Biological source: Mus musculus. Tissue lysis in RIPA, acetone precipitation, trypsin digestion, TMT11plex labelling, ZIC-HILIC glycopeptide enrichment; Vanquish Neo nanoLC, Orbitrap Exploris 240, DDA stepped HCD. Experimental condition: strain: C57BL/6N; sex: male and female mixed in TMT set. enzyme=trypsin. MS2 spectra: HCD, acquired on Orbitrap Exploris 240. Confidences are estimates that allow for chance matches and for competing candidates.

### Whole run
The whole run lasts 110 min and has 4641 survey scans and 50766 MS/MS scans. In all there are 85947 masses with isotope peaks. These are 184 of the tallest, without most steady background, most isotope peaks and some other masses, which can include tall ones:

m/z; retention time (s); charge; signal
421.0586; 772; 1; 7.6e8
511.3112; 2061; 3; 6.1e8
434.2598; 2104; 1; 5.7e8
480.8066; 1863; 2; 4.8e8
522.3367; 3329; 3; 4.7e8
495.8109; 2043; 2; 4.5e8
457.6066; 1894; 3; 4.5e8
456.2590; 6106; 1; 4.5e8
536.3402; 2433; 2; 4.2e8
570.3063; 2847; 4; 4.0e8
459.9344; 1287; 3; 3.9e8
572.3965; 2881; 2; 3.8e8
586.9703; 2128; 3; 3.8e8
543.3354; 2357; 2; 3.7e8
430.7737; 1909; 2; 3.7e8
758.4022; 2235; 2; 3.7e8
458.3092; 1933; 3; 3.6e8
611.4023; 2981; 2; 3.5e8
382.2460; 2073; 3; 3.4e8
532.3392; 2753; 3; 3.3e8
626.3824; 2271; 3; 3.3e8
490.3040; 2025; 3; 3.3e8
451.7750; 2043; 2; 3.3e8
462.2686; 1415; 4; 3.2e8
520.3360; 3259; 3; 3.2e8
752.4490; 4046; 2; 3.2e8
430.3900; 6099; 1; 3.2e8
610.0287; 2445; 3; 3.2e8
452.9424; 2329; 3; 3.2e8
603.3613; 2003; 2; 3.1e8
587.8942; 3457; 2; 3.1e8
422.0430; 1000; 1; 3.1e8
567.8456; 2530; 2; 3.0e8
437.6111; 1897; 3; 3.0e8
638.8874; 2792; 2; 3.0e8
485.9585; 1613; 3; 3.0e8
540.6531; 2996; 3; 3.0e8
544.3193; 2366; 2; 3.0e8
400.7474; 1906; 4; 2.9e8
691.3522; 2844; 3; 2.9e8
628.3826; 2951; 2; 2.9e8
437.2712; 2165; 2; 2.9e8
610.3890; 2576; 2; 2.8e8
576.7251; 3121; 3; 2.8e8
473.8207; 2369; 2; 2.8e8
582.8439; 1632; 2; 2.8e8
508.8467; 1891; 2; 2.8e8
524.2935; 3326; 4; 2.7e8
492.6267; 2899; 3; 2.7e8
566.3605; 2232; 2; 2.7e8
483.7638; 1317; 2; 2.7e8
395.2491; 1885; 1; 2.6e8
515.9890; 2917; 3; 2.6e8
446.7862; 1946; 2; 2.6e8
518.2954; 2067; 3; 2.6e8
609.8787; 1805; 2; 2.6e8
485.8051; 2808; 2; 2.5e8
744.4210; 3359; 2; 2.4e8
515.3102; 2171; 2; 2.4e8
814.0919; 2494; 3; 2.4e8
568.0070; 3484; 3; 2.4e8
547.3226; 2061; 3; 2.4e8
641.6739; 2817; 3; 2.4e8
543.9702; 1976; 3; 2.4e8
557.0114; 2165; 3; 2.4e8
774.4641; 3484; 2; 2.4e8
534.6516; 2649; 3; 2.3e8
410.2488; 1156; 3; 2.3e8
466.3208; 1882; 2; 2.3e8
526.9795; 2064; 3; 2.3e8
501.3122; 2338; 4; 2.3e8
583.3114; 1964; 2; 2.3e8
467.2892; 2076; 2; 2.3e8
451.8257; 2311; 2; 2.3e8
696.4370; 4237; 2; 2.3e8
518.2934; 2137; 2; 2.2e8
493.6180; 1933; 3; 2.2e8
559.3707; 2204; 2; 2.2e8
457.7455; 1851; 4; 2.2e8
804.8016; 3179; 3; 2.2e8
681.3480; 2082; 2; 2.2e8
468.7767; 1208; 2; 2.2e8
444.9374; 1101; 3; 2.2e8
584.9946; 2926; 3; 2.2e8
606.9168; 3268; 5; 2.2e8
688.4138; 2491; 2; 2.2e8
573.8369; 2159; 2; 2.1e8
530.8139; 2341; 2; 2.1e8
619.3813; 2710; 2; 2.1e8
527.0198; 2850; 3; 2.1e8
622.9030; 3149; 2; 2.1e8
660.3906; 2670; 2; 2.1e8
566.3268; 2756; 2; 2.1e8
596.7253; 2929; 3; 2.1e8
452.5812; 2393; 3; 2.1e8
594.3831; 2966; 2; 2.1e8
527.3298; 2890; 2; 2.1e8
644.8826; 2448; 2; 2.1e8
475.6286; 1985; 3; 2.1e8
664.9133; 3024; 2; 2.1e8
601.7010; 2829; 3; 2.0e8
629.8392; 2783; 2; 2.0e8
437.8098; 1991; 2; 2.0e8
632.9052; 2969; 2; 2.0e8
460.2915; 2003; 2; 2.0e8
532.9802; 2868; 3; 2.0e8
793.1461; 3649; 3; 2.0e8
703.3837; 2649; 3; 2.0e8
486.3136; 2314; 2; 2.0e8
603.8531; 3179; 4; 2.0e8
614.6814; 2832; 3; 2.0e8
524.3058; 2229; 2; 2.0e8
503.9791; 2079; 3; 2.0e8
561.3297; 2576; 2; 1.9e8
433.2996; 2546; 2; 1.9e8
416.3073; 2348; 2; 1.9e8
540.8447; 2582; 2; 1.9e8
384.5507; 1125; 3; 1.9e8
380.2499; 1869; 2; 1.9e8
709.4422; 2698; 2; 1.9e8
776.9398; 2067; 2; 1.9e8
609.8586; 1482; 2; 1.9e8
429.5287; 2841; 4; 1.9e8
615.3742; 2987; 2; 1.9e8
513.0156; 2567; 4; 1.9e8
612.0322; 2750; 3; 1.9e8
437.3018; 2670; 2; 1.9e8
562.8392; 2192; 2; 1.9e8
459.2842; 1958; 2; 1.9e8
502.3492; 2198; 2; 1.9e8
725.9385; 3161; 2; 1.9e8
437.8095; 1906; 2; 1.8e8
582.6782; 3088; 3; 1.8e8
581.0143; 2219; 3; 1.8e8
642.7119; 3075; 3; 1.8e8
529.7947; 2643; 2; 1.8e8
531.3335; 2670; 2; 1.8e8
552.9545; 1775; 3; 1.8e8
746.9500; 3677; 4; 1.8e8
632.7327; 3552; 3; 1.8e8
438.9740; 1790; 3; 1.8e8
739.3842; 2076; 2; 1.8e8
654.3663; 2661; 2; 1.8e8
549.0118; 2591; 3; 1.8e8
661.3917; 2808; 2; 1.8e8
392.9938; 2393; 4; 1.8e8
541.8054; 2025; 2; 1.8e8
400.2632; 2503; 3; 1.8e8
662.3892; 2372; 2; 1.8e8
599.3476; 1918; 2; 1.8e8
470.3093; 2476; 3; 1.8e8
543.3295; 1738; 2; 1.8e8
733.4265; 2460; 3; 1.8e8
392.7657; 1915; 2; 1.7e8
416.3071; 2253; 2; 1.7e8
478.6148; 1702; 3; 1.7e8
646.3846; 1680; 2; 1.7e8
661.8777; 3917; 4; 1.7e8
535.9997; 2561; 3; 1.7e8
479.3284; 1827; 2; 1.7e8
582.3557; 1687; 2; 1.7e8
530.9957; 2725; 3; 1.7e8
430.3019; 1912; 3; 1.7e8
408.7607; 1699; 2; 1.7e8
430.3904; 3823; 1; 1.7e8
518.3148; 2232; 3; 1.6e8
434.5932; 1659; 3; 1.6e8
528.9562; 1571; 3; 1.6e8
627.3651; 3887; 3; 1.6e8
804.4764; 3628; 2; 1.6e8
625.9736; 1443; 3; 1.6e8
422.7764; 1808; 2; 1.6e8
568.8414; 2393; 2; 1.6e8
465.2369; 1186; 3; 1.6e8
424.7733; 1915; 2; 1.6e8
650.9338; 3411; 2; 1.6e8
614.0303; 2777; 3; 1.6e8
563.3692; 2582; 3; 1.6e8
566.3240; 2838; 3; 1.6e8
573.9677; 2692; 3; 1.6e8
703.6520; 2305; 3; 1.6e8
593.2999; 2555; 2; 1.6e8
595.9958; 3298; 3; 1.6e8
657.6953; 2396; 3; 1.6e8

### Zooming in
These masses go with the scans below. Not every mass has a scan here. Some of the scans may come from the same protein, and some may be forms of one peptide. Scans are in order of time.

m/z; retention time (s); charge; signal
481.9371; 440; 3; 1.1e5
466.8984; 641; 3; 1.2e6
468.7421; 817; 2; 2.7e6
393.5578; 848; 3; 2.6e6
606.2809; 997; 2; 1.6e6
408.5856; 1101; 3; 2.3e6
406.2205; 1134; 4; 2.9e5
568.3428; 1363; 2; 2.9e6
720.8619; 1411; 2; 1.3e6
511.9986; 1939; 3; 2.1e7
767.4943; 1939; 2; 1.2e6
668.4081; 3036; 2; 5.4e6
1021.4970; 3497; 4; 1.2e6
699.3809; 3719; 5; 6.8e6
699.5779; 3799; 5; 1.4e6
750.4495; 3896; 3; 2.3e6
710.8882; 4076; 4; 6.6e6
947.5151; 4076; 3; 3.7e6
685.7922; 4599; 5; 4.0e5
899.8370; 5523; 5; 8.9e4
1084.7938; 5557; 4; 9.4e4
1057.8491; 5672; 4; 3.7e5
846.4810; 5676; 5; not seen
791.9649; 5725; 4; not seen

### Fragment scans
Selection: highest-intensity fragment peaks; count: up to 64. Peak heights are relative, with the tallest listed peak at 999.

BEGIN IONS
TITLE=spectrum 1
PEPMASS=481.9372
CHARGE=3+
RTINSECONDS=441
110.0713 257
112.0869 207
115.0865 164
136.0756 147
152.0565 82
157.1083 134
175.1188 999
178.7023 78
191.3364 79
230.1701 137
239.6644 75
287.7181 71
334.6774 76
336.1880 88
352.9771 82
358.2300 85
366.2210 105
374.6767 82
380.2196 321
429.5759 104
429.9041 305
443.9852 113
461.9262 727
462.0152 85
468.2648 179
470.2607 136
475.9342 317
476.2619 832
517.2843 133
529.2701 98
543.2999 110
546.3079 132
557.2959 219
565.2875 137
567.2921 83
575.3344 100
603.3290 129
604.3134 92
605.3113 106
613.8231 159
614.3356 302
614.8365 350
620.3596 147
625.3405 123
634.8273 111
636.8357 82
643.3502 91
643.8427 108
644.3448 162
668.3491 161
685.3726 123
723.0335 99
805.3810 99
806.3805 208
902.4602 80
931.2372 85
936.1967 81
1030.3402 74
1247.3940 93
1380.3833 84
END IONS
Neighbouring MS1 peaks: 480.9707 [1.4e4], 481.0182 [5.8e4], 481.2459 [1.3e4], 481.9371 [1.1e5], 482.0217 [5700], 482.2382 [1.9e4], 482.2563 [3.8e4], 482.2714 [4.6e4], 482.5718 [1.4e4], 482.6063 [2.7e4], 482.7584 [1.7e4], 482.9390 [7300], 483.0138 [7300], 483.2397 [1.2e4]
Peak annotations:
imm. R-NH3: 112.0869
y1-H2O: 157.1083
y1: 175.1188
intact tag: 230.1701
y6-NH3 2+: 334.6774
b2: 358.2300
b6 2+: 380.2196
precursor-H2O 3+: 475.9342
precursor-NH3 3+: 476.2619
y4: 517.2843
b4: 546.3079
b10 2+: 557.2959
a5: 575.3344
b5: 603.3290
y6-NH3: 668.3491
y6: 685.3726
Interpretation: (+229.16)-GATSGRPAGERR (confidence 90%)
Protein: Ubiquitin carboxyl-terminal hydrolase MINDY-1 (Mindy1, Q76LS9)

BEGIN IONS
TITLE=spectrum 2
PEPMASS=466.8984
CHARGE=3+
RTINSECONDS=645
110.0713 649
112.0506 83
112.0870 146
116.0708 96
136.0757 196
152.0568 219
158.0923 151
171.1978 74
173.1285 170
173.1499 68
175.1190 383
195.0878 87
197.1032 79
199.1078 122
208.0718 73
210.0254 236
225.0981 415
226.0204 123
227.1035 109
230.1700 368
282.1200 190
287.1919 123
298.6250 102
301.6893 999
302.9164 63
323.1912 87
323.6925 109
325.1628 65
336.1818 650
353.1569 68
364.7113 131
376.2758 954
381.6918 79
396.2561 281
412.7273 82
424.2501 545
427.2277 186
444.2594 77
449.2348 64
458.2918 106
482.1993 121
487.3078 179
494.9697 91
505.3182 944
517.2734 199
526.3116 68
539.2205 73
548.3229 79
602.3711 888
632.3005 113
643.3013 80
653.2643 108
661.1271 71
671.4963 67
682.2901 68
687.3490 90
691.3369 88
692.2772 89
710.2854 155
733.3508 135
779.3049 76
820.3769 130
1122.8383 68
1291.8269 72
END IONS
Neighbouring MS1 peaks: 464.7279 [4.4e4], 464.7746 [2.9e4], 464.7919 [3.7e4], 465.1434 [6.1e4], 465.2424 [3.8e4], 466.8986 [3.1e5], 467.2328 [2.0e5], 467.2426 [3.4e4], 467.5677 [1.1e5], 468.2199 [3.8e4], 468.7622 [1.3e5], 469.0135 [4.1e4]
Peak annotations:
imm. H: 110.0713
int HG: 195.0878
a2: 197.1032
int PE-CO: 199.1078
b2: 225.0981
int PE: 227.1035
intact tag: 230.1700
b3: 282.1200
b7 2+: 298.6250
y3 2+: 301.6893
a4: 325.1628
b4: 353.1569
y5-H2O 2+: 364.7113
y1: 376.2758
b5: 482.1993
y2-H2O: 487.3078
y2: 505.3182
b6: 539.2205
y3: 602.3711
b8: 653.2643
a9: 682.2901
b9-H2O: 692.2772
b9: 710.2854
b10-H2O: 779.3049
Interpretation: SHGAEGGGGSPEK(+229.16) (confidence 99%)
Protein: Ubiquitin carboxyl-terminal hydrolase MINDY-1 (Mindy1, Q76LS9)

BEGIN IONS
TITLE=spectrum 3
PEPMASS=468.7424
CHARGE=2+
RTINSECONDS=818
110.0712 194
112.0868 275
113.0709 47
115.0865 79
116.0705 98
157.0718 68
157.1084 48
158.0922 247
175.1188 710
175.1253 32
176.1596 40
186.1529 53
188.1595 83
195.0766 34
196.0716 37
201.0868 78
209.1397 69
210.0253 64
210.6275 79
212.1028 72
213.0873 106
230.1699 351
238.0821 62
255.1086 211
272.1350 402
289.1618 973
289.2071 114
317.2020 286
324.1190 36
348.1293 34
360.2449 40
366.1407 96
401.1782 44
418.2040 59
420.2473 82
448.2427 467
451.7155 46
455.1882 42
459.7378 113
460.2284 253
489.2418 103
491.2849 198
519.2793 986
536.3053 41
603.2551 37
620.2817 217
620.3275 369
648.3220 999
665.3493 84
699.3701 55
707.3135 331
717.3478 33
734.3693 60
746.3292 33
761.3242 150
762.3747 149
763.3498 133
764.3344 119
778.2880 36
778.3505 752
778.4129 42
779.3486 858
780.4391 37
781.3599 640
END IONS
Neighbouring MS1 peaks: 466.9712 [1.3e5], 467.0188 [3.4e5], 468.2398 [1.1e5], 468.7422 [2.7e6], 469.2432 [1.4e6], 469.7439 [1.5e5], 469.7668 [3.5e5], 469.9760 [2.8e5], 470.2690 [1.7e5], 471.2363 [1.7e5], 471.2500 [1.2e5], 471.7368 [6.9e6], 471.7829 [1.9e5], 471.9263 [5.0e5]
Peak annotations: no assignments
Interpretation: no peptide assigned

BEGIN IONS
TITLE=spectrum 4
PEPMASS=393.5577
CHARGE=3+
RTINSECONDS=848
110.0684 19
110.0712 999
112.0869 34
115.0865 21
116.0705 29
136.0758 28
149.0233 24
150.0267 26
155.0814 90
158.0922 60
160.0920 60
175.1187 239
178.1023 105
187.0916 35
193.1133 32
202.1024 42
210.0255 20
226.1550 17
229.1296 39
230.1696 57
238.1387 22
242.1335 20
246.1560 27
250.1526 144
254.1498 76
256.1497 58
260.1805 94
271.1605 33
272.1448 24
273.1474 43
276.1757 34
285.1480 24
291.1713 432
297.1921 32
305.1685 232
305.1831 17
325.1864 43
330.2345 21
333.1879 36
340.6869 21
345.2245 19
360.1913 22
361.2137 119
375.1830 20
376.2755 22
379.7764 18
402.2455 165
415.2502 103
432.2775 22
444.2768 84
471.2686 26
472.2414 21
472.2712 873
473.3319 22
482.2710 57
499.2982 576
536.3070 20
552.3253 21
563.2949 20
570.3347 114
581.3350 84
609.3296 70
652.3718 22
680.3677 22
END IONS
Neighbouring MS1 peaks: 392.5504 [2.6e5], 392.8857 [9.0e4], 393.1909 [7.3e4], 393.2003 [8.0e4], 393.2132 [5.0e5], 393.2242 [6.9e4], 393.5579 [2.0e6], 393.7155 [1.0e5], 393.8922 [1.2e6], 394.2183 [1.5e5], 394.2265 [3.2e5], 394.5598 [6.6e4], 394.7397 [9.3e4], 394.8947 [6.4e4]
Peak annotations:
imm. H: 110.0712
imm. R-NH3: 112.0869
int PG: 155.0814
y1-NH3: 158.0922
y1: 175.1187
y4-NH3 2+: 193.1133
y2-NH3: 229.1296
intact tag: 230.1696
y2: 246.1560
y5 2+: 250.1526
int PGV: 254.1498
b5 2+: 305.1685
int APGV: 325.1864
a2: 330.2345
b6 2+: 340.6869
y3: 345.2245
y4: 402.2455
b3: 415.2502
a4: 444.2768
b4: 472.2712
y5-NH3: 482.2710
y5: 499.2982
y6: 570.3347
a5: 581.3350
b5: 609.3296
a6: 652.3718
b6: 680.3677
Interpretation: (+229.16)-GAGGHAPGVAR (confidence 99%)
Protein: Heterogeneous nuclear ribonucleoprotein M (Hnrnpm, Q9D0E1)

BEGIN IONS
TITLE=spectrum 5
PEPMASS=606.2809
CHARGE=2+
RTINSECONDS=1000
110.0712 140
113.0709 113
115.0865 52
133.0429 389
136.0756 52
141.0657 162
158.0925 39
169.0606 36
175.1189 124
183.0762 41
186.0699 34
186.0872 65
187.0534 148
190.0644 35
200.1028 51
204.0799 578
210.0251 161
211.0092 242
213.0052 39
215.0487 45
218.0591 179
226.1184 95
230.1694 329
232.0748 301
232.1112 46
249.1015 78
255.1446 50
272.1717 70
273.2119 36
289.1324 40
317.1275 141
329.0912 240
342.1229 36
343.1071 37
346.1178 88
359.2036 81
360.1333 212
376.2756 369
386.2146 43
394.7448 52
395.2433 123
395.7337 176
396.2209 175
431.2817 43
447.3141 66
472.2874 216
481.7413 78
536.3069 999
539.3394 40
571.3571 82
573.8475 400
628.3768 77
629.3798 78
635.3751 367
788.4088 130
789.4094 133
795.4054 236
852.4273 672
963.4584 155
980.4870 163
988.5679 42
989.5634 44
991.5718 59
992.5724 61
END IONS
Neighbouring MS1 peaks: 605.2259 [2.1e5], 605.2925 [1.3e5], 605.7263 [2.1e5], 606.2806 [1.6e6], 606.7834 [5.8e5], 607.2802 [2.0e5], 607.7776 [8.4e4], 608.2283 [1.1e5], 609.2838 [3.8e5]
Peak annotations:
a1: 133.0429
int QG-CO: 158.0925
int QG: 186.0872
int GC(+57.02)-CO: 190.0644
int AQ: 200.1028
a2: 204.0799
int GC(+57.02): 218.0591
intact tag: 230.1694
b2: 232.0748
int GC(+57.02)V: 317.1275
b3-H2O: 342.1229
b3-NH3: 343.1071
int QGC(+57.02): 346.1178
b3: 360.1333
y1: 376.2756
y2: 536.3069
y3: 635.3751
y4: 795.4054
y5: 852.4273
y6-NH3: 963.4584
y6: 980.4870
Interpretation: C(+57.02)AQGC(+57.02)VC(+57.02)K(+229.16) (confidence 99%)
Protein: Metallothionein-1 (Mt1, P02802)

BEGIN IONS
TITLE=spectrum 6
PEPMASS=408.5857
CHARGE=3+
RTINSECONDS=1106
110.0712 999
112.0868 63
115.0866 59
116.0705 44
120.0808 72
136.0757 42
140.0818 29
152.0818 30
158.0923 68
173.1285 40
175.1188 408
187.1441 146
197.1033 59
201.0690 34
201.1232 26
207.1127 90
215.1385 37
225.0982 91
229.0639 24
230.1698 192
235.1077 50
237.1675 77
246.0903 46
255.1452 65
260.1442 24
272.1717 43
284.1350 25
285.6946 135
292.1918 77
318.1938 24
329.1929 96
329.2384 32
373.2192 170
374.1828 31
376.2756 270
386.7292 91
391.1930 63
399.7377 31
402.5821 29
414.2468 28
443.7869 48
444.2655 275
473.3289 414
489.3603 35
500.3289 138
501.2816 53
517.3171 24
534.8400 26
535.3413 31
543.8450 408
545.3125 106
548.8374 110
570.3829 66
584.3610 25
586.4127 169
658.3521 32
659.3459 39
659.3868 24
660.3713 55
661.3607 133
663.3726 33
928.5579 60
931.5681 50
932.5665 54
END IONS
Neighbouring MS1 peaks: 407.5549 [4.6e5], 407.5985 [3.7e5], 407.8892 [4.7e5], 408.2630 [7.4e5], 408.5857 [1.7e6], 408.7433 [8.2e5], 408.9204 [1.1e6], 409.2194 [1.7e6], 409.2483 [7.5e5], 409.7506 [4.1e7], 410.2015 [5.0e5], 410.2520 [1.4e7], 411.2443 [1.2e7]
Peak annotations:
imm. H: 110.0712
imm. R-NH3: 112.0868
a2: 197.1033
b2: 225.0982
intact tag: 230.1698
y1: 376.2756
precursor-H2O 3+: 402.5821
int LSGR: 414.2468
y6 2+: 443.7869
y2: 489.3603
y7 2+: 500.3289
y8-H2O 2+: 534.8400
y8-H2O 2+ isotope: 535.3413
y8 2+: 543.8450
y3: 586.4127
Interpretation: HSLSGRPLK(+229.16) (confidence 99%)
Protein: Heterogeneous nuclear ribonucleoprotein M (Hnrnpm, Q9D0E1)

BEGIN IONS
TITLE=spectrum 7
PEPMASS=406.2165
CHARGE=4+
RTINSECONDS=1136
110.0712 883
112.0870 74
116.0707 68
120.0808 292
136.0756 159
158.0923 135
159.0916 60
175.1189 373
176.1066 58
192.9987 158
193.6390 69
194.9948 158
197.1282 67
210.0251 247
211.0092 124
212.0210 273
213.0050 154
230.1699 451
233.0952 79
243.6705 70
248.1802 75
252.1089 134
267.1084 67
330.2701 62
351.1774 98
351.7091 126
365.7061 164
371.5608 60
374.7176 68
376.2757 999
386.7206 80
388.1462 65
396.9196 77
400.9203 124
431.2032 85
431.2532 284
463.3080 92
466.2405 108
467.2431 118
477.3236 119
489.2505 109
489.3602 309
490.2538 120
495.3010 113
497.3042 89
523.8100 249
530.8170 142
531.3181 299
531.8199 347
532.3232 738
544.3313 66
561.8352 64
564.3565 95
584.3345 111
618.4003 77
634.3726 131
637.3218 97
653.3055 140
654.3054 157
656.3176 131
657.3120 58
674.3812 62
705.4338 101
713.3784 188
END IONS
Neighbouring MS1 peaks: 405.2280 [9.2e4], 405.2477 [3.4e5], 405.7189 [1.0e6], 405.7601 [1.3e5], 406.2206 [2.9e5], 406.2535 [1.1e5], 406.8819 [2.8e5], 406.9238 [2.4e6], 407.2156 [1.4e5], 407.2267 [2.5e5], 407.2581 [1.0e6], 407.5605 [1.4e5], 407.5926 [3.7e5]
Peak annotations: no assignments
Interpretation: no peptide assigned

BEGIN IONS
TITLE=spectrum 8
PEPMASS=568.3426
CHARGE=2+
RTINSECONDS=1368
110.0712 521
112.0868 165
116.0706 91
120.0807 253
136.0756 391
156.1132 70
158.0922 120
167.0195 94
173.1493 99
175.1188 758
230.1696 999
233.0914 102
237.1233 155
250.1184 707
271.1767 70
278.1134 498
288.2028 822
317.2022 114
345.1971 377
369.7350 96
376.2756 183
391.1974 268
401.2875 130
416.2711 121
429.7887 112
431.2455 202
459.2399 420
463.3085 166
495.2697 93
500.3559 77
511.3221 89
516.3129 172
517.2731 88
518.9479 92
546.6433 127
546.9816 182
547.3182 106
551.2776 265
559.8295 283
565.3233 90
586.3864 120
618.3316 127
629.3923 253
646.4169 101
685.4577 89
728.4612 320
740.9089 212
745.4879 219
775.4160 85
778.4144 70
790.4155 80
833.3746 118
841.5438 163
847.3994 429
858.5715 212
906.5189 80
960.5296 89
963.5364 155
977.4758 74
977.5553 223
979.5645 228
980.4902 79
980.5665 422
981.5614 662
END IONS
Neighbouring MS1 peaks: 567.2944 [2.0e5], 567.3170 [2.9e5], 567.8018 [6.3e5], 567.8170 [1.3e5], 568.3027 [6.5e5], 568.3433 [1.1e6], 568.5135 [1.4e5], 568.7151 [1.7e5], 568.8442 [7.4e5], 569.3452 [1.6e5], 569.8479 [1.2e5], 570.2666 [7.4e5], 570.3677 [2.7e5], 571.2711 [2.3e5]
Peak annotations:
imm. R-NH3: 112.0868
imm. Y: 136.0756
y1-NH3: 158.0922
y1: 175.1188
intact tag: 230.1696
a2: 250.1184
b2: 278.1134
b3: 391.1974
y5 2+: 429.7887
y6 2+: 511.3221
precursor-NH3 2+: 559.8295
y3-NH3: 629.3923
y3: 646.4169
y4-NH3: 728.4612
y4: 745.4879
y5-NH3: 841.5438
y5: 858.5715
Interpretation: NYIVNK(+229.16)R (confidence 98%)
Protein: Acyl-coenzyme A diphosphatase NUDT19 (Nudt19, P11930)

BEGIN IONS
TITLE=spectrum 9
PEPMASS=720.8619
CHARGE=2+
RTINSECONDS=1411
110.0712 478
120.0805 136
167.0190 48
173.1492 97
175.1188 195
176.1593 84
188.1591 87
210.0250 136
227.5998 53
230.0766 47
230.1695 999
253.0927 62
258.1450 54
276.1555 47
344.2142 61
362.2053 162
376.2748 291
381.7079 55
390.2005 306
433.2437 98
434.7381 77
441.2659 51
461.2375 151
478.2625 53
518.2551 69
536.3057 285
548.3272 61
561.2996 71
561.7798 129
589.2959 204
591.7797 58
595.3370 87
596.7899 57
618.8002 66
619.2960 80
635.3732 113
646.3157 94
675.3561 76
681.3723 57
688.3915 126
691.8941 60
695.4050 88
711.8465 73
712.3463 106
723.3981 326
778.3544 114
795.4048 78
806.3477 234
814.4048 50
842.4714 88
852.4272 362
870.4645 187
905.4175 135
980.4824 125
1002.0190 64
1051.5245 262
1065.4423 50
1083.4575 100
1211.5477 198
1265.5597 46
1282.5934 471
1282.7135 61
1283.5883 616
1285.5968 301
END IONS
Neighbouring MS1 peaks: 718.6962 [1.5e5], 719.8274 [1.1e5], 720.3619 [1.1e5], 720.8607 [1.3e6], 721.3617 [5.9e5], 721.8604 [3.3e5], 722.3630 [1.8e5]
Compared with scan 5, the neutral mass is about 229.16 Da heavier. Shared peaks include scan 5's y1, y2, y3, y4, y5 and y6. Moved by the same mass: that scan's b2 to 461.2375, b3 to 589.2959.
Peak annotations:
intact tag: 230.1695
a1: 362.2053
y1: 376.2748
b1: 390.2005
a2: 433.2437
b2: 461.2375
y2: 536.3057
a3: 561.2996
b3: 589.2959
y3: 635.3732
b4: 646.3157
precursor-NH3 2+: 712.3463
a5: 778.3544
y4: 795.4048
b5: 806.3477
y5: 852.4272
b6: 905.4175
y6: 980.4824
y7: 1051.5245
b7: 1065.4423
Interpretation: (+229.16)-C(+57.02)AQGC(+57.02)VC(+57.02)K(+229.16) (confidence 99%)
Protein: Metallothionein-1 (Mt1, P02802)

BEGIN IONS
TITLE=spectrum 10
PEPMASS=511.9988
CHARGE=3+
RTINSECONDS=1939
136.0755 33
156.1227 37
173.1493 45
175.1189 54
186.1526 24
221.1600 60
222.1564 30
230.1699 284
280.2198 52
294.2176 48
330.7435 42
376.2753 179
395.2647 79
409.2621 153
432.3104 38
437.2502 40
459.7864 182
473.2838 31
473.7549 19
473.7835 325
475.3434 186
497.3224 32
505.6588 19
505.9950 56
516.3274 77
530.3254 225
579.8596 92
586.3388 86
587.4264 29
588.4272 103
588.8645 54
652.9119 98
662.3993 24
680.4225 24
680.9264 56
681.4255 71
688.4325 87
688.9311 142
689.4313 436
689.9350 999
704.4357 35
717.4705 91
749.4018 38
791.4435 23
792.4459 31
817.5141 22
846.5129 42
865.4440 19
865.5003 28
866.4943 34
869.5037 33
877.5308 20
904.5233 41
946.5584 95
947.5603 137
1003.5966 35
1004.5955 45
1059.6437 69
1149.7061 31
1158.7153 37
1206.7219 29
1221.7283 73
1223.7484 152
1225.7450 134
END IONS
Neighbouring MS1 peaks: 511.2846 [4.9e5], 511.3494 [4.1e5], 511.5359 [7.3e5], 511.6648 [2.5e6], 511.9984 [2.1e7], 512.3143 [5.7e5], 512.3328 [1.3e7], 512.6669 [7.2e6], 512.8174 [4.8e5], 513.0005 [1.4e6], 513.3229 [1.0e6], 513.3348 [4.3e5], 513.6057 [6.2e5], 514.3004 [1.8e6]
Peak annotations:
intact tag: 230.1699
b1 2+: 294.2176
y1: 376.2753
b3 2+: 409.2621
b4 2+: 473.7835
y2: 475.3434
precursor-H2O 3+: 505.9950
b5 2+: 530.3254
b6 2+: 579.8596
b1: 587.4264
y3: 588.4272
y4: 717.4705
b3: 817.5141
y5: 846.5129
b4: 946.5584
y6: 947.5603
b5: 1059.6437
b6: 1158.7153
Interpretation: (+229.16)-K(+229.16)TEEIVK(+229.16) (confidence 99%)
Protein: Acyl-coenzyme A diphosphatase NUDT19 (Nudt19, P11930)

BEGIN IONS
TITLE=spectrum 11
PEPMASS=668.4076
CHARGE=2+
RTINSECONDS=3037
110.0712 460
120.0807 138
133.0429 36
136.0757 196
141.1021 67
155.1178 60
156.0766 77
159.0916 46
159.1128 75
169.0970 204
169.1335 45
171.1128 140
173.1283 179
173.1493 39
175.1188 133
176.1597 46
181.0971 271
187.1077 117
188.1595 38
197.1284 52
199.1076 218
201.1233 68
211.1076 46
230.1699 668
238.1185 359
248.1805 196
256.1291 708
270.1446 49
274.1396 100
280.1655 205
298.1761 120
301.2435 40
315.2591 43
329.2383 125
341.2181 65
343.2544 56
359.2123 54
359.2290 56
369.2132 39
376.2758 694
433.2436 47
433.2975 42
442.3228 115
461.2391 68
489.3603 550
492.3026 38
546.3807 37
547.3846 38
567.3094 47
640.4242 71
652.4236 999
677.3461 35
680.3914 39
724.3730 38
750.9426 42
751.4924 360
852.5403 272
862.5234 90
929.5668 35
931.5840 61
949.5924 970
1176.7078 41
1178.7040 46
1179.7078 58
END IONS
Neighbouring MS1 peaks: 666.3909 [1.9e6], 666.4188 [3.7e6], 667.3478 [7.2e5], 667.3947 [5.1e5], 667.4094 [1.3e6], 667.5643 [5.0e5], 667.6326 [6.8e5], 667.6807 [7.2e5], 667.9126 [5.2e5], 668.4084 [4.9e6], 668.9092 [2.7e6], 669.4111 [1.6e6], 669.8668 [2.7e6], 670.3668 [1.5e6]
Peak annotations: no assignments
Interpretation: no confident match

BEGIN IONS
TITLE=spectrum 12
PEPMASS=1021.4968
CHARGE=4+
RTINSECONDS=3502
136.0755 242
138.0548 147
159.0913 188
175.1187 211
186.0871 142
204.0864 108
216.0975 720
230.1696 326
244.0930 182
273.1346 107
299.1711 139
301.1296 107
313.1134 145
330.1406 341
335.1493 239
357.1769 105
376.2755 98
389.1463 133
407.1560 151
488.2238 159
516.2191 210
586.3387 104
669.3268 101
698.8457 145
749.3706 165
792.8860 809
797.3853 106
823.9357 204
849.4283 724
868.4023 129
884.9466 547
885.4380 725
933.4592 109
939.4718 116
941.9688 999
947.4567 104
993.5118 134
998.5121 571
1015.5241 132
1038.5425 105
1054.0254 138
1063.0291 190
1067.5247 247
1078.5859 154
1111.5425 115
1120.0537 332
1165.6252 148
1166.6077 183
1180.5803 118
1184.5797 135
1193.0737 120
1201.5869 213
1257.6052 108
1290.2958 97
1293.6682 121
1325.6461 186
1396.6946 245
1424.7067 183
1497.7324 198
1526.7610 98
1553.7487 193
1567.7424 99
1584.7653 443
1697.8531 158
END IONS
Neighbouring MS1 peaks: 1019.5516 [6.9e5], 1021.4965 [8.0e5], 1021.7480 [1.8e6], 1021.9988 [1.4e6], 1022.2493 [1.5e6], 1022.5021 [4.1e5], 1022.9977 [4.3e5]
Peak annotations:
y1: 175.1187
intact tag: 230.1696
y2: 335.1493
b6: 1165.6252
y18-NH3 2+: 1257.6052
b7: 1325.6461
Interpretation: (+229.16)-TETC(+57.02)SK(+229.16)C(+57.02)GVAFTQILENC(+57.02)IESSQC(+57.02)EK(+229.16)C(+57.02)R (confidence 60%)
Protein: Zinc finger with KRAB and SCAN domains 16 (Zkscan16, A2ALW2), if the peptide is right

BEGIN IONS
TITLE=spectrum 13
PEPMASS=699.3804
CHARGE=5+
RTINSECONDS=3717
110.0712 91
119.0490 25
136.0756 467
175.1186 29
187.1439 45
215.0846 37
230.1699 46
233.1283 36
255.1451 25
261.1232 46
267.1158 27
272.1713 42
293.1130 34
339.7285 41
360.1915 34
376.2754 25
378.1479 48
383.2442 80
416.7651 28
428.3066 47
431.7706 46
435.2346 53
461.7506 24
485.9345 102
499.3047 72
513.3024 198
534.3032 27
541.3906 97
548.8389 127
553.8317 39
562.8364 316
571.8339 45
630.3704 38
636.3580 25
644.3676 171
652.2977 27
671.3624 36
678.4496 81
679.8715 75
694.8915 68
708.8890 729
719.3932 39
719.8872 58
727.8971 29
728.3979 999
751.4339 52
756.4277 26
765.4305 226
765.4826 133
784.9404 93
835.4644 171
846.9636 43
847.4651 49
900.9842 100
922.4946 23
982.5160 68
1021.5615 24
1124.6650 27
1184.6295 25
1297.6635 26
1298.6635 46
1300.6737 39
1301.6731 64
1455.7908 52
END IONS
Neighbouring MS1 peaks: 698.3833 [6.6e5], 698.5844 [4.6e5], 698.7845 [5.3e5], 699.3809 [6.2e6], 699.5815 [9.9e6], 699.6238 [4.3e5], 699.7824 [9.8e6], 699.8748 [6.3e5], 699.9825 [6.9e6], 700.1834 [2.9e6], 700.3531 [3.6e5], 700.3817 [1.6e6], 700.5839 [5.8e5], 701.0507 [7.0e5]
Peak annotations:
imm. H: 110.0712
imm. Y: 136.0756
y1: 175.1186
intact tag: 230.1699
int PY-CO: 233.1283
y2-NH3: 255.1451
int PY: 261.1232
y2: 272.1713
int YE: 293.1130
b4 2+: 339.7285
int PYV: 360.1915
b5 2+: 383.2442
b2: 428.3066
b6 2+: 431.7706
y3: 435.2346
y10 3+: 485.9345
b7 2+: 513.3024
y4: 534.3032
b3: 541.3906
b8-H2O 2+: 553.8317
b8 2+: 562.8364
y7 2+: 571.8339
y8 2+: 636.3580
b9 2+: 644.3676
int PYVYE: 652.2977
y5: 671.3624
b4: 678.4496
y9 2+: 679.8715
b10 2+: 708.8890
y10-H2O 2+: 719.3932
y10-NH3 2+: 719.8872
y10 2+: 728.3979
b11-H2O 2+: 756.4277
b11 2+: 765.4305
b5: 765.4826
y11 2+: 784.9404
y12 2+: 835.4644
b12 2+: 846.9636
b12 2+ isotope: 847.4651
y13 2+: 900.9842
int PSENK(+229.16)H: 922.4946
y14 2+: 982.5160
b8: 1124.6650
y10: 1455.7908
Interpretation: (+229.16)-VVIHSPYVYEIYMTLPSENK(+229.16)HVYPR (confidence 99%)
Protein: Acyl-coenzyme A diphosphatase NUDT19 (Nudt19, P11930)

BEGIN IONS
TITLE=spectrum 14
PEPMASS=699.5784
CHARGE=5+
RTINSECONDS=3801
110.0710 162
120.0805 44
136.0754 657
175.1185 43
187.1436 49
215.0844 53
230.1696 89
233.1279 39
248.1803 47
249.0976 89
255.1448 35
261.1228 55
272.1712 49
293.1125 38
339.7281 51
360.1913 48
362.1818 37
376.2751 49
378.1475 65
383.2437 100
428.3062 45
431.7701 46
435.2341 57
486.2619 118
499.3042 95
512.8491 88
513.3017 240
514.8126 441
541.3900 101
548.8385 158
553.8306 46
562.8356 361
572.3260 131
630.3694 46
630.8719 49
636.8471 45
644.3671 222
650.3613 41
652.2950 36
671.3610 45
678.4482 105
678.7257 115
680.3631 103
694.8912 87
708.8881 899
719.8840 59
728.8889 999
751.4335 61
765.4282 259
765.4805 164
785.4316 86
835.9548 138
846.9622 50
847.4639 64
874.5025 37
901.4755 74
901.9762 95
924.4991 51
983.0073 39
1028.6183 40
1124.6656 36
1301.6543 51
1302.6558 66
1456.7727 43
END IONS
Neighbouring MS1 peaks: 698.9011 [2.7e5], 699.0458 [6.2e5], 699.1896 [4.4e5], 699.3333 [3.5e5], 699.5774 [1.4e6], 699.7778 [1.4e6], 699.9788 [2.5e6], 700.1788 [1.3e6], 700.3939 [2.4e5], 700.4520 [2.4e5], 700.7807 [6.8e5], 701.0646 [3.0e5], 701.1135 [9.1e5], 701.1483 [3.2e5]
Compared with scan 13, the neutral mass is about 0.99 Da heavier. Shared peaks include that scan's b9 2+, b10 2+, b11 2+, b12 2+, y1, y2, y3 and y5. Moved by the same mass, divided by the ion's charge: scan 13's y7 2+ to 572.3260, y8 2+ to 636.8471, y9 2+ to 680.3631, y10 to 1456.7727, y10 2+ to 728.8889.
Peak annotations:
imm. H: 110.0710
imm. Y: 136.0754
y1: 175.1185
intact tag: 230.1696
int PY-CO: 233.1279
y2-NH3: 255.1448
int PY: 261.1228
y2: 272.1712
int YE: 293.1125
b4 2+: 339.7281
int PYV: 360.1913
b5 2+: 383.2437
b2: 428.3062
b6 2+: 431.7701
y3: 435.2341
y10 3+: 486.2619
b7 2+: 513.3017
y6 2+: 514.8126
b3: 541.3900
b8-H2O 2+: 553.8306
b8 2+: 562.8356
y7 2+: 572.3260
y8 2+: 636.8471
b9 2+: 644.3671
int PYVYE: 652.2950
y5: 671.3610
b4: 678.4482
y9 2+: 680.3631
b10 2+: 708.8881
y10-H2O 2+: 719.8840
y10 2+: 728.8889
b11 2+: 765.4282
b5: 765.4805
y11 2+: 785.4316
y12 2+: 835.9548
b12 2+: 846.9622
b12 2+ isotope: 847.4639
y13 2+: 901.4755
y13 2+ isotope: 901.9762
y14 2+: 983.0073
y6: 1028.6183
b8: 1124.6656
y10: 1456.7727
Interpretation: (+229.16)-VVIHSPYVYEIYMTLPSEN(+0.98)K(+229.16)HVYPR (confidence 99%)
Protein: Acyl-coenzyme A diphosphatase NUDT19 (Nudt19, P11930)

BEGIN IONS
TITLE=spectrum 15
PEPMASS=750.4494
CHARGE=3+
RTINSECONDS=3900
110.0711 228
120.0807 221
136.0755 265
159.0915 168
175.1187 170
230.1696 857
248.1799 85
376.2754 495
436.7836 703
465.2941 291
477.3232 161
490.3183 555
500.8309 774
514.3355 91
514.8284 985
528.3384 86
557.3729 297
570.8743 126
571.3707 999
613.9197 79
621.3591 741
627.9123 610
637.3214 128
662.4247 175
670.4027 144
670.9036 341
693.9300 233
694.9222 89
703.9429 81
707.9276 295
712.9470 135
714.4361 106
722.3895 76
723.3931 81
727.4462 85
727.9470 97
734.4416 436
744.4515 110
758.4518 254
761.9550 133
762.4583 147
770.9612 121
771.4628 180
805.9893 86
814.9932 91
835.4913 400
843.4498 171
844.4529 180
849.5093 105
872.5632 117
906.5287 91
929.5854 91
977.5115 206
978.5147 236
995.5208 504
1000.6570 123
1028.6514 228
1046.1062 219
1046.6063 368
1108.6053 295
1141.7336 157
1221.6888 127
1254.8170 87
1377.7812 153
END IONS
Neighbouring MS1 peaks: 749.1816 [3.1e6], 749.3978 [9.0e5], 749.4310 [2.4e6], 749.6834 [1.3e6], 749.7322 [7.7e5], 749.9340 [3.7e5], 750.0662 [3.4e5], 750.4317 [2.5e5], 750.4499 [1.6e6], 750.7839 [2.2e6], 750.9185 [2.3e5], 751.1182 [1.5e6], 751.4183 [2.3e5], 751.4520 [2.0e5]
Peak annotations:
intact tag: 230.1696
y1: 376.2754
b4 2+: 436.7836
b5 2+: 465.2941
y2: 490.3183
b6 2+: 514.8284
b7 2+: 571.3707
y3: 621.3591
b8 2+: 627.9123
b9 2+: 707.9276
y4: 734.4416
precursor-H2O 3+: 744.4515
b10 2+: 758.4518
b11-H2O 2+: 805.9893
b11 2+: 814.9932
y5: 835.4913
b4: 872.5632
b5: 929.5854
y6-H2O: 977.5115
y6-H2O isotope: 978.5147
y6: 995.5208
a6: 1000.6570
b6: 1028.6514
y7: 1108.6053
b7: 1141.7336
y8: 1221.6888
b8: 1254.8170
y10: 1377.7812
Interpretation: (+229.16)-GLK(+229.16)DGVILC(+57.02)TLMNK(+229.16) (confidence 99%)
Protein: Calponin-2 (Cnn2, Q08093)

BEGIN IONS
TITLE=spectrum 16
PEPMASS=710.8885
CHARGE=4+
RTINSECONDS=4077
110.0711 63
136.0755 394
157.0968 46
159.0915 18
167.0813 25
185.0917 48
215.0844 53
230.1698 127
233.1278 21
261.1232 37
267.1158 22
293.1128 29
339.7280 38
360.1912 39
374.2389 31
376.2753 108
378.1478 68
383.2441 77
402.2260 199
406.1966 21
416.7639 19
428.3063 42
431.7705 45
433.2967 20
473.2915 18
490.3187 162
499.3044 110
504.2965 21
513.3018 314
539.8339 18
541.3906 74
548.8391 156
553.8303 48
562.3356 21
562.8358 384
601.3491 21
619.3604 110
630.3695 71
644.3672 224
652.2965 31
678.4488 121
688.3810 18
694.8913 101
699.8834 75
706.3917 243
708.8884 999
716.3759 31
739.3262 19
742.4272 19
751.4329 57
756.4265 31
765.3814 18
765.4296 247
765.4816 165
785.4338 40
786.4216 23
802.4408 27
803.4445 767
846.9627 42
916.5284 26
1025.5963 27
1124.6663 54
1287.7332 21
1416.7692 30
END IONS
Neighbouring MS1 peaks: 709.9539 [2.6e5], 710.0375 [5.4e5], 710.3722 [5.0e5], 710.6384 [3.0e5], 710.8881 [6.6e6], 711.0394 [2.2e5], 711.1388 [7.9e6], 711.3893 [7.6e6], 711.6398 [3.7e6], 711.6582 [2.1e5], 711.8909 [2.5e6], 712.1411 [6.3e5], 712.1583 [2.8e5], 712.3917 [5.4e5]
Against scan 13, this peptide measures about 652.34 Da lighter. The peaks in common include scan 13's b6 2+, b7 2+, b8, b8 2+, b9 2+, b10 2+, b11 2+ and b12 2+. Shifted by that mass, divided by the ion's charge: that scan's y10 to 803.4445 (y5 here), y10 2+ to 402.2260 (y5 2+ here).
Peak annotations:
imm. H: 110.0711
imm. Y: 136.0755
int SP-CO: 157.0968
int SP-H2O: 167.0813
int SP: 185.0917
intact tag: 230.1698
int PY-CO: 233.1278
int PY: 261.1232
int YE: 293.1128
b4 2+: 339.7280
int PYV: 360.1912
b5-H2O 2+: 374.2389
y1: 376.2753
b5 2+: 383.2441
y5 2+: 402.2260
int YEI: 406.1966
b2: 428.3063
b6 2+: 431.7705
y2-NH3: 473.2915
y2: 490.3187
b7-H2O 2+: 504.2965
b7 2+: 513.3018
b3: 541.3906
b8-H2O 2+: 553.8303
b8 2+: 562.8358
y3-H2O: 601.3491
y3: 619.3604
b9 2+: 644.3672
int PYVYE: 652.2965
b4: 678.4488
y4-H2O: 688.3810
b10-H2O 2+: 699.8834
y4: 706.3917
b10 2+: 708.8884
b11-H2O 2+: 756.4265
int PYVYEI: 765.3814
b11 2+: 765.4296
b5: 765.4816
y5-H2O: 785.4338
y5-NH3: 786.4216
y5: 803.4445
b12 2+: 846.9627
y6: 916.5284
b7: 1025.5963
b8: 1124.6663
b9: 1287.7332
b10: 1416.7692
Interpretation: (+229.16)-VVIHSPYVYEIYMTLPSENK(+229.16) (confidence 99%)
Protein: Acyl-coenzyme A diphosphatase NUDT19 (Nudt19, P11930)

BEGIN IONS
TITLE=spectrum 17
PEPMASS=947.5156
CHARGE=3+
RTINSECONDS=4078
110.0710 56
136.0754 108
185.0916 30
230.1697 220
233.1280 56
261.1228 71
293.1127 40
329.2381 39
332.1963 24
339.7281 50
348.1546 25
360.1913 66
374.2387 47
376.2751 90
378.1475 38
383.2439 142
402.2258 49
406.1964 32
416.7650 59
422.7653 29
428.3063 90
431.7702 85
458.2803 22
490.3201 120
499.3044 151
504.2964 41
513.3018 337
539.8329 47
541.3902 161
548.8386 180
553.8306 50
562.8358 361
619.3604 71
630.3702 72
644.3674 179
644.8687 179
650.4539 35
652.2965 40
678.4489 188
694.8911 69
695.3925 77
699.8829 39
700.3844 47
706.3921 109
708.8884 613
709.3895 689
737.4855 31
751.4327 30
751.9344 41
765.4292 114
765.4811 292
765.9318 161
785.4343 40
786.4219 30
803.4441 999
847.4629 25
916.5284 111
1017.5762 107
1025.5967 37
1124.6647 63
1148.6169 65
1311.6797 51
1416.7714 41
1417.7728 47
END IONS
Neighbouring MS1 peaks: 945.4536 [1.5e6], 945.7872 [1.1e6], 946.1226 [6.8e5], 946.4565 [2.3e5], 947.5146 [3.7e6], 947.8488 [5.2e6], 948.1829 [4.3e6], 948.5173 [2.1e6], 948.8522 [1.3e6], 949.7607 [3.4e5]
Same neutral mass as scan 16, in a different charge state and at about the same time. The peaks in common include that scan's b11 2+, y1, y2, y3, y4, y5, y5 2+ and y6.
Peak annotations:
imm. H: 110.0710
imm. Y: 136.0754
int SP: 185.0916
intact tag: 230.1697
int PY-CO: 233.1280
int PY: 261.1228
int YE: 293.1127
b1: 329.2381
b4 2+: 339.7281
int SPY: 348.1546
int PYV: 360.1913
b5-H2O 2+: 374.2387
y1: 376.2751
b5 2+: 383.2439
y5 2+: 402.2258
int YEI: 406.1964
b6-H2O 2+: 422.7653
b2: 428.3063
b6 2+: 431.7702
y2: 490.3201
b7-H2O 2+: 504.2964
b7 2+: 513.3018
b3: 541.3902
b8-H2O 2+: 553.8306
b8 2+: 562.8358
y3: 619.3604
b9 2+: 644.3674
b9 2+ isotope: 644.8687
a4: 650.4539
int PYVYE: 652.2965
b4: 678.4489
b10-H2O 2+: 699.8829
b10-H2O 2+ isotope: 700.3844
y4: 706.3921
b10 2+: 708.8884
b10 2+ isotope: 709.3895
a5: 737.4855
b11 2+: 765.4292
b5: 765.4811
b11 2+ isotope: 765.9318
y5-H2O: 785.4343
y5-NH3: 786.4219
y5: 803.4441
y6: 916.5284
y7: 1017.5762
b7: 1025.5967
b8: 1124.6647
y8: 1148.6169
y9: 1311.6797
b10: 1416.7714
b10 isotope: 1417.7728
Interpretation: (+229.16)-VVIHSPYVYEIYMTLPSENK(+229.16) (confidence 99%)
Protein: Acyl-coenzyme A diphosphatase NUDT19 (Nudt19, P11930)

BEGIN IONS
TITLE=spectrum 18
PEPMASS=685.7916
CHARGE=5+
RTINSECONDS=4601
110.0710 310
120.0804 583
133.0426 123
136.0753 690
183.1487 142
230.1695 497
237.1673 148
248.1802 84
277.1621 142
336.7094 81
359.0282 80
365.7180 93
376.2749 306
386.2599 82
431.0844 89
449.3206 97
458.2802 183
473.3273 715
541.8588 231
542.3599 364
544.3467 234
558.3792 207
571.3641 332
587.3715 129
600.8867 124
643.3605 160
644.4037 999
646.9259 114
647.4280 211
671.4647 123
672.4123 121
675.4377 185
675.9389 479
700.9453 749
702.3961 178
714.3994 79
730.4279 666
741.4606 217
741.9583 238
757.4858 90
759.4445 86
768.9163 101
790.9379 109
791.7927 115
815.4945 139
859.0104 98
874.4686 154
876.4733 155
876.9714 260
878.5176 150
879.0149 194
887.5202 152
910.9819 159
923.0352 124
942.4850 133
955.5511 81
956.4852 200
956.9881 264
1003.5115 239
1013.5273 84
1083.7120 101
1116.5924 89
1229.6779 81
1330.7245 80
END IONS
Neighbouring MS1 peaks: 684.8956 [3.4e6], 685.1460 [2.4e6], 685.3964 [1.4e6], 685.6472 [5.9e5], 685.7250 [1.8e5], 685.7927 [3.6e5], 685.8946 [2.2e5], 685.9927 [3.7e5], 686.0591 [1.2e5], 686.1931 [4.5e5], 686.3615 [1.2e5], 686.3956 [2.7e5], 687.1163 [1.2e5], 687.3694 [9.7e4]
Peak annotations:
imm. H: 110.0710
imm. C(cam): 133.0426
intact tag: 230.1695
y4 2+: 365.7180
y1: 376.2749
b2: 458.2802
y5 2+: 544.3467
int SIK(+229.16): 558.3792
b3: 571.3641
y6 2+: 600.8867
y7 2+: 644.4037
int LSIK(+229.16): 671.4647
b4: 672.4123
y8 2+: 700.9453
y4: 730.4279
y9 2+: 757.4858
b5: 759.4445
b12 2+: 790.9379
b6: 874.4686
b14 2+: 876.4733
b14 2+ isotope: 876.9714
y12 2+: 923.0352
b15 2+: 956.4852
b15 2+ isotope: 956.9881
b7: 1003.5115
b8: 1116.5924
b9: 1229.6779
b10: 1330.7245
Interpretation: (+229.16)-EVITSDELLTHLGNC(+57.02)LLSIK(+229.16)PQEK(+229.16) (confidence 99%)
Protein: Ubiquitin carboxyl-terminal hydrolase MINDY-1 (Mindy1, Q76LS9)

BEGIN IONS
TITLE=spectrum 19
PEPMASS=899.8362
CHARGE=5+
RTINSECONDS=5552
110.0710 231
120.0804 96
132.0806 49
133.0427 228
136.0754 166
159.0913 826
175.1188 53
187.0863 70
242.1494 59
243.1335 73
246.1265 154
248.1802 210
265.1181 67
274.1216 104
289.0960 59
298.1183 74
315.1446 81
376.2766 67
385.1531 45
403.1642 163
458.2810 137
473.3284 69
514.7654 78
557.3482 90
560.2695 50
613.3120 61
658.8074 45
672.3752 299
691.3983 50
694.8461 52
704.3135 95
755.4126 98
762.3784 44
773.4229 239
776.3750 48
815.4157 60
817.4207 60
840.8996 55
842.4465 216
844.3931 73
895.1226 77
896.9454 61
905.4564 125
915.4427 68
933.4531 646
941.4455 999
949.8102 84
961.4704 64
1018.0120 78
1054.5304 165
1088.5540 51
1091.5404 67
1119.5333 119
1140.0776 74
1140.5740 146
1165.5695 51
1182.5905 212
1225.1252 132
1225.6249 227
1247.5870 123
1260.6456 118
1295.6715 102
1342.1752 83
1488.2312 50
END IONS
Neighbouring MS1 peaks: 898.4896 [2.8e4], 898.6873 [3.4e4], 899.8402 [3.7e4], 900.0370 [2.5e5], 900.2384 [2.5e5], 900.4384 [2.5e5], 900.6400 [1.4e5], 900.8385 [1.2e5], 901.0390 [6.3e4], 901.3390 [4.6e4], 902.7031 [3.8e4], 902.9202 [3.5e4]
Peak annotations: no assignments
Interpretation: unidentified

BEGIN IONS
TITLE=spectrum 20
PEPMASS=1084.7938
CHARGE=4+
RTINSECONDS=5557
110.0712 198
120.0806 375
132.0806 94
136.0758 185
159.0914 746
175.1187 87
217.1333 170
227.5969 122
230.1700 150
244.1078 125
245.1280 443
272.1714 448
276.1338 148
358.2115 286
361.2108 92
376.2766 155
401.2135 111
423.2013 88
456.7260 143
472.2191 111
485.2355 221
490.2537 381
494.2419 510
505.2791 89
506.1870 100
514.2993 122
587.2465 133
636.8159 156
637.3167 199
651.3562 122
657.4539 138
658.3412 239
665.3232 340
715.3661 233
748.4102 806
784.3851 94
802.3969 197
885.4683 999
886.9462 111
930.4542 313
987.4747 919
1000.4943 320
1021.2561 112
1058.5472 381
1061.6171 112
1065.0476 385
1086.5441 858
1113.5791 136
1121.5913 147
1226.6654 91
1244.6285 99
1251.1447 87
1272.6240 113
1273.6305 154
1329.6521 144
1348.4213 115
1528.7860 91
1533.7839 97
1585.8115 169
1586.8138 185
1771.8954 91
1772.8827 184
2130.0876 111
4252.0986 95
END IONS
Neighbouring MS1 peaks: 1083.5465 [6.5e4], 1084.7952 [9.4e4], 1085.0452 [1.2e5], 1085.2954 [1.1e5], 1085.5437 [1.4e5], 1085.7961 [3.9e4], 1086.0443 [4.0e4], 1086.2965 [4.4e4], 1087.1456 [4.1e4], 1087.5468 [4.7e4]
Peak annotations:
imm. H: 110.0712
imm. F: 120.0806
imm. W: 159.0914
y1: 175.1187
int PF-CO: 217.1333
intact tag: 230.1700
int WG: 244.1078
int PF: 245.1280
y2: 272.1714
int FQ: 276.1338
int FLP: 358.2115
b1: 361.2108
y3: 401.2135
int FQF: 423.2013
int WGLD: 472.2191
b2: 490.2537
int FLPF: 505.2791
int DDFQ: 506.1870
y4: 514.2993
y5: 651.3562
b4: 658.3412
b5: 715.3661
y6: 748.4102
b6-H2O: 784.3851
b6: 802.3969
y7: 885.4683
b7: 930.4542
b8: 987.4747
y8: 1000.4943
a9: 1058.5472
y18 2+: 1065.0476
b9: 1086.5441
y9: 1113.5791
y19 2+: 1121.5913
y10: 1226.6654
a10: 1244.6285
b10: 1272.6240
b10 isotope: 1273.6305
b11: 1329.6521
y13: 1528.7860
y14: 1585.8115
y14 isotope: 1586.8138
y15: 1771.8954
Interpretation: (+229.16)-MEPAGSQGVWGLDDFQFLPFIWGSSQLIDHPHLEPR (confidence 99%)
Protein: Serine/threonine-protein phosphatase 2A activator (Ptpa, P58389)

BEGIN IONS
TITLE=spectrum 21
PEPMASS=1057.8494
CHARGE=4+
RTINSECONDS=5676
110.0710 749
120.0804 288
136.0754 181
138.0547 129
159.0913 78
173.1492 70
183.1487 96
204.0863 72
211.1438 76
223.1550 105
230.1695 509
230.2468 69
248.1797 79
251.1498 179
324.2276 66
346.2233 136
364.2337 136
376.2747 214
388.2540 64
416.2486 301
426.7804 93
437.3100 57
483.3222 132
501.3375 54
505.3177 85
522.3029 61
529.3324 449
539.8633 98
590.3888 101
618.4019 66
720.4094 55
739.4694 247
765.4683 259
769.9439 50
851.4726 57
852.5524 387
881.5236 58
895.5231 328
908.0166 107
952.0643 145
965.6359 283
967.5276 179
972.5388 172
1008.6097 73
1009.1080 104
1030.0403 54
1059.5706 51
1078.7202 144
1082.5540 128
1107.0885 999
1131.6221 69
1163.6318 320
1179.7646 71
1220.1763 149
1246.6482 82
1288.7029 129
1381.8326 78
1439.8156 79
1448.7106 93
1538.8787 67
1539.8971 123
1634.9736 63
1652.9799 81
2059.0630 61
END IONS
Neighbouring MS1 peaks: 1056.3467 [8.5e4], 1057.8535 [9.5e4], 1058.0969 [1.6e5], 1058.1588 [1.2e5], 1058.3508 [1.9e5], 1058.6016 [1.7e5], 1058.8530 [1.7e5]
Peak annotations:
imm. H: 110.0710
imm. F: 120.0804
imm. Y: 136.0754
imm. W: 159.0913
int LP-CO: 183.1487
int LP: 211.1438
int IH-CO: 223.1550
intact tag: 230.1695
int IH: 251.1498
int LPI: 324.2276
int IHL: 364.2337
y1: 376.2747
a1: 388.2540
b1: 416.2486
int LPII: 437.3100
a2: 501.3375
y2: 505.3177
b2: 529.3324
y3: 618.4019
y8 2+: 720.4094
b4: 739.4694
y4: 765.4683
y9 2+: 769.9439
y10 2+: 851.4726
b5: 852.5524
b14 2+: 895.5231
y11 2+: 908.0166
b15 2+: 952.0643
b6: 965.6359
y6: 967.5276
y12 2+: 972.5388
b16 2+: 1008.6097
b16 2+ isotope: 1009.1080
b7: 1078.7202
y7: 1082.5540
y15 2+: 1107.0885
y16 2+: 1163.6318
b8: 1179.7646
y17 2+: 1220.1763
y18 2+: 1288.7029
b10: 1381.8326
y8: 1439.8156
y9: 1538.8787
b12: 1539.8971
b13-H2O: 1634.9736
b13: 1652.9799
Interpretation: (+229.16)-WLPIILLTSDGTIHLLPGDELYVK(+229.16)DSDFLEK(+229.16) (confidence 99%)
Protein: Acyl-coenzyme A diphosphatase NUDT19 (Nudt19, P11930)

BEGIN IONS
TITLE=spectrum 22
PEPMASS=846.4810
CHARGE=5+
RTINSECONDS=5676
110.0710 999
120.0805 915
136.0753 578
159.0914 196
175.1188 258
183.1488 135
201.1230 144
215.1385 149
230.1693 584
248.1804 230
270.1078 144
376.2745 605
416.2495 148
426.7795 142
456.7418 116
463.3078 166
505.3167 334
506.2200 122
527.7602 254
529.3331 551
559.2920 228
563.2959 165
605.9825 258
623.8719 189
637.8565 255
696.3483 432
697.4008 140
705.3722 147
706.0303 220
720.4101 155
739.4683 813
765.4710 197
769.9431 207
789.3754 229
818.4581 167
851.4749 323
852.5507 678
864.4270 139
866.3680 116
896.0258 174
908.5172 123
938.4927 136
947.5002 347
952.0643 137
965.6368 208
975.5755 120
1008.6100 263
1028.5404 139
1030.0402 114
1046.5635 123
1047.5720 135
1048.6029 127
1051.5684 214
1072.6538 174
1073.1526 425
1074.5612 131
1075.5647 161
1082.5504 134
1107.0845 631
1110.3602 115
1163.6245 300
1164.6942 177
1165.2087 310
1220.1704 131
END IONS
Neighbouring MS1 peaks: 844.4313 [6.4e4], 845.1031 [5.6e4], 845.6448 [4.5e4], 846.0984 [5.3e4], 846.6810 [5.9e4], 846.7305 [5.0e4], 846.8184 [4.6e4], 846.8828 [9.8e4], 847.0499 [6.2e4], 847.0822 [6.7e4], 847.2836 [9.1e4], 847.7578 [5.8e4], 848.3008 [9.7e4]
Same neutral mass as scan 21, at another charge and at about the same time. Shared peaks include that scan's y4, y7, y8 2+, y9 2+, y10 2+, y15 2+, y16 2+ and y17 2+.
Peak annotations:
imm. H: 110.0710
imm. F: 120.0805
imm. Y: 136.0753
imm. W: 159.0914
int LT: 215.1385
intact tag: 230.1693
int PGD: 270.1078
y1: 376.2745
b1: 416.2495
y2: 505.3167
b2: 529.3331
y8 2+: 720.4101
b4: 739.4683
y4: 765.4710
y9 2+: 769.9431
y10 2+: 851.4749
b5: 852.5507
b15 2+: 952.0643
b6: 965.6368
b16 2+: 1008.6100
y13 2+: 1030.0402
y7: 1082.5504
y15 2+: 1107.0845
y16 2+: 1163.6245
y17 2+: 1220.1704
Interpretation: (+229.16)-WLPIILLTSDGTIHLLPGDELYVK(+229.16)DSDFLEK(+229.16) (confidence 99%)
Protein: Acyl-coenzyme A diphosphatase NUDT19 (Nudt19, P11930)

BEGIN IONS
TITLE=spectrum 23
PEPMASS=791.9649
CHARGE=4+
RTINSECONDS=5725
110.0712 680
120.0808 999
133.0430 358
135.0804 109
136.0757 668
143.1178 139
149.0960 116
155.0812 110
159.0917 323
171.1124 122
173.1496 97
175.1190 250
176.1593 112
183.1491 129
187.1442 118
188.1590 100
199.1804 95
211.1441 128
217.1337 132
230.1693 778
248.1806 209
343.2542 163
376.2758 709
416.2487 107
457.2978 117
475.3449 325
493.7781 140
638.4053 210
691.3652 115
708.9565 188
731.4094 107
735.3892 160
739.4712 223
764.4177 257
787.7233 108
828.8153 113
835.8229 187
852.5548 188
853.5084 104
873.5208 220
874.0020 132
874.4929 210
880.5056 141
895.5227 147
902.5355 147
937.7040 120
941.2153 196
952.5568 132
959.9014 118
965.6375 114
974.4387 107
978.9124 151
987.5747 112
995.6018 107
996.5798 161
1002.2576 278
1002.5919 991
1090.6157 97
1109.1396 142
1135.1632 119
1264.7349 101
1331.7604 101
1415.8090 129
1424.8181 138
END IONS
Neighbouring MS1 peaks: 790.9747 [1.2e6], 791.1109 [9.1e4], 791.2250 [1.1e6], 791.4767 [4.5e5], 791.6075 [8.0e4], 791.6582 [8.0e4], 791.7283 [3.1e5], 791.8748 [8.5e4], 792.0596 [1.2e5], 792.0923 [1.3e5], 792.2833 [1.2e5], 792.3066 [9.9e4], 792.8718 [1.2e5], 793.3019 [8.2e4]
Compared with scan 21, this peptide measures about 1063.54 Da lighter. Recurring here: scan 21's b1, b4, b5, b6, b14 2+ and y1. Shifted by that mass: scan 21's y9 to 475.3449 (y2 here).
Peak annotations:
imm. H: 110.0712
imm. Y: 136.0757
imm. W: 159.0917
intact tag: 230.1693
y1: 376.2758
b1: 416.2487
y2: 475.3449
y3: 638.4053
b4: 739.4712
b5: 852.5548
b14 2+: 895.5227
b6: 965.6375
Interpretation: (+229.16)-WLPIILLTSDGTIHLLPGDELYVK(+229.16) (confidence 90%)
Protein: Acyl-coenzyme A diphosphatase NUDT19 (Nudt19, P11930)

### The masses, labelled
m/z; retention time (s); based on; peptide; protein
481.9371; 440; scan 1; (+229.16)-GATSGRPAGERR; Mindy1
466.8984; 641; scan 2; SHGAEGGGGSPEK(+229.16); Mindy1
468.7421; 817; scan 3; no label; -
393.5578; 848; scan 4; (+229.16)-GAGGHAPGVAR; Hnrnpm
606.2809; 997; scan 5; C(+57.02)AQGC(+57.02)VC(+57.02)K(+229.16); Mt1
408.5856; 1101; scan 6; HSLSGRPLK(+229.16); Hnrnpm
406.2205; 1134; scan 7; no label; -
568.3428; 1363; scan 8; NYIVNK(+229.16)R; Nudt19
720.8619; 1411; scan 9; (+229.16)-C(+57.02)AQGC(+57.02)VC(+57.02)K(+229.16); Mt1
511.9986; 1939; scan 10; (+229.16)-K(+229.16)TEEIVK(+229.16); Nudt19
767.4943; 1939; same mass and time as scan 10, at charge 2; (+229.16)-K(+229.16)TEEIVK(+229.16); Nudt19
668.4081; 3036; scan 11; no label; -
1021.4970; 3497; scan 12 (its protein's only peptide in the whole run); (+229.16)-TETC(+57.02)SK(+229.16)C(+57.02)GVAFTQILENC(+57.02)IESSQC(+57.02)EK(+229.16)C(+57.02)R (uncertain); Zkscan16, if the peptide is right (rests on one peptide)
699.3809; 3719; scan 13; (+229.16)-VVIHSPYVYEIYMTLPSENK(+229.16)HVYPR; Nudt19
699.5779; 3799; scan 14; (+229.16)-VVIHSPYVYEIYMTLPSEN(+0.98)K(+229.16)HVYPR; Nudt19
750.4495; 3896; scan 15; (+229.16)-GLK(+229.16)DGVILC(+57.02)TLMNK(+229.16); Cnn2
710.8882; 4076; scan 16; (+229.16)-VVIHSPYVYEIYMTLPSENK(+229.16); Nudt19
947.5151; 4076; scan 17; (+229.16)-VVIHSPYVYEIYMTLPSENK(+229.16); Nudt19
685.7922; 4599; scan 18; (+229.16)-EVITSDELLTHLGNC(+57.02)LLSIK(+229.16)PQEK(+229.16); Mindy1
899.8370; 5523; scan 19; no label; -
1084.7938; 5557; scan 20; (+229.16)-MEPAGSQGVWGLDDFQFLPFIWGSSQLIDHPHLEPR; Ptpa
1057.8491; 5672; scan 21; (+229.16)-WLPIILLTSDGTIHLLPGDELYVK(+229.16)DSDFLEK(+229.16); Nudt19
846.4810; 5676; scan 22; (+229.16)-WLPIILLTSDGTIHLLPGDELYVK(+229.16)DSDFLEK(+229.16); Nudt19
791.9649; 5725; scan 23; (+229.16)-WLPIILLTSDGTIHLLPGDELYVK(+229.16); Nudt19

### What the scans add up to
- Scans 1, 2 and 18: 3 peptides of Ubiquitin carboxyl-terminal hydrolase MINDY-1 (Mindy1, Q76LS9). These scans cover residues 159-182, 373-385 and 445-456 of its 468 residues.
- Scans 4 and 6: 2 peptides of Heterogeneous nuclear ribonucleoprotein M (Hnrnpm, Q9D0E1). These scans cover residues 134-142 and 639-649 of its 729 residues.
- Scans 8, 10, 13, 14, 16, 17, 21, 22 and 23: 6 peptides of Acyl-coenzyme A diphosphatase NUDT19 (Nudt19, P11930). These scans cover residues 270-300, 307-313 and 321-352 of its 357 residues.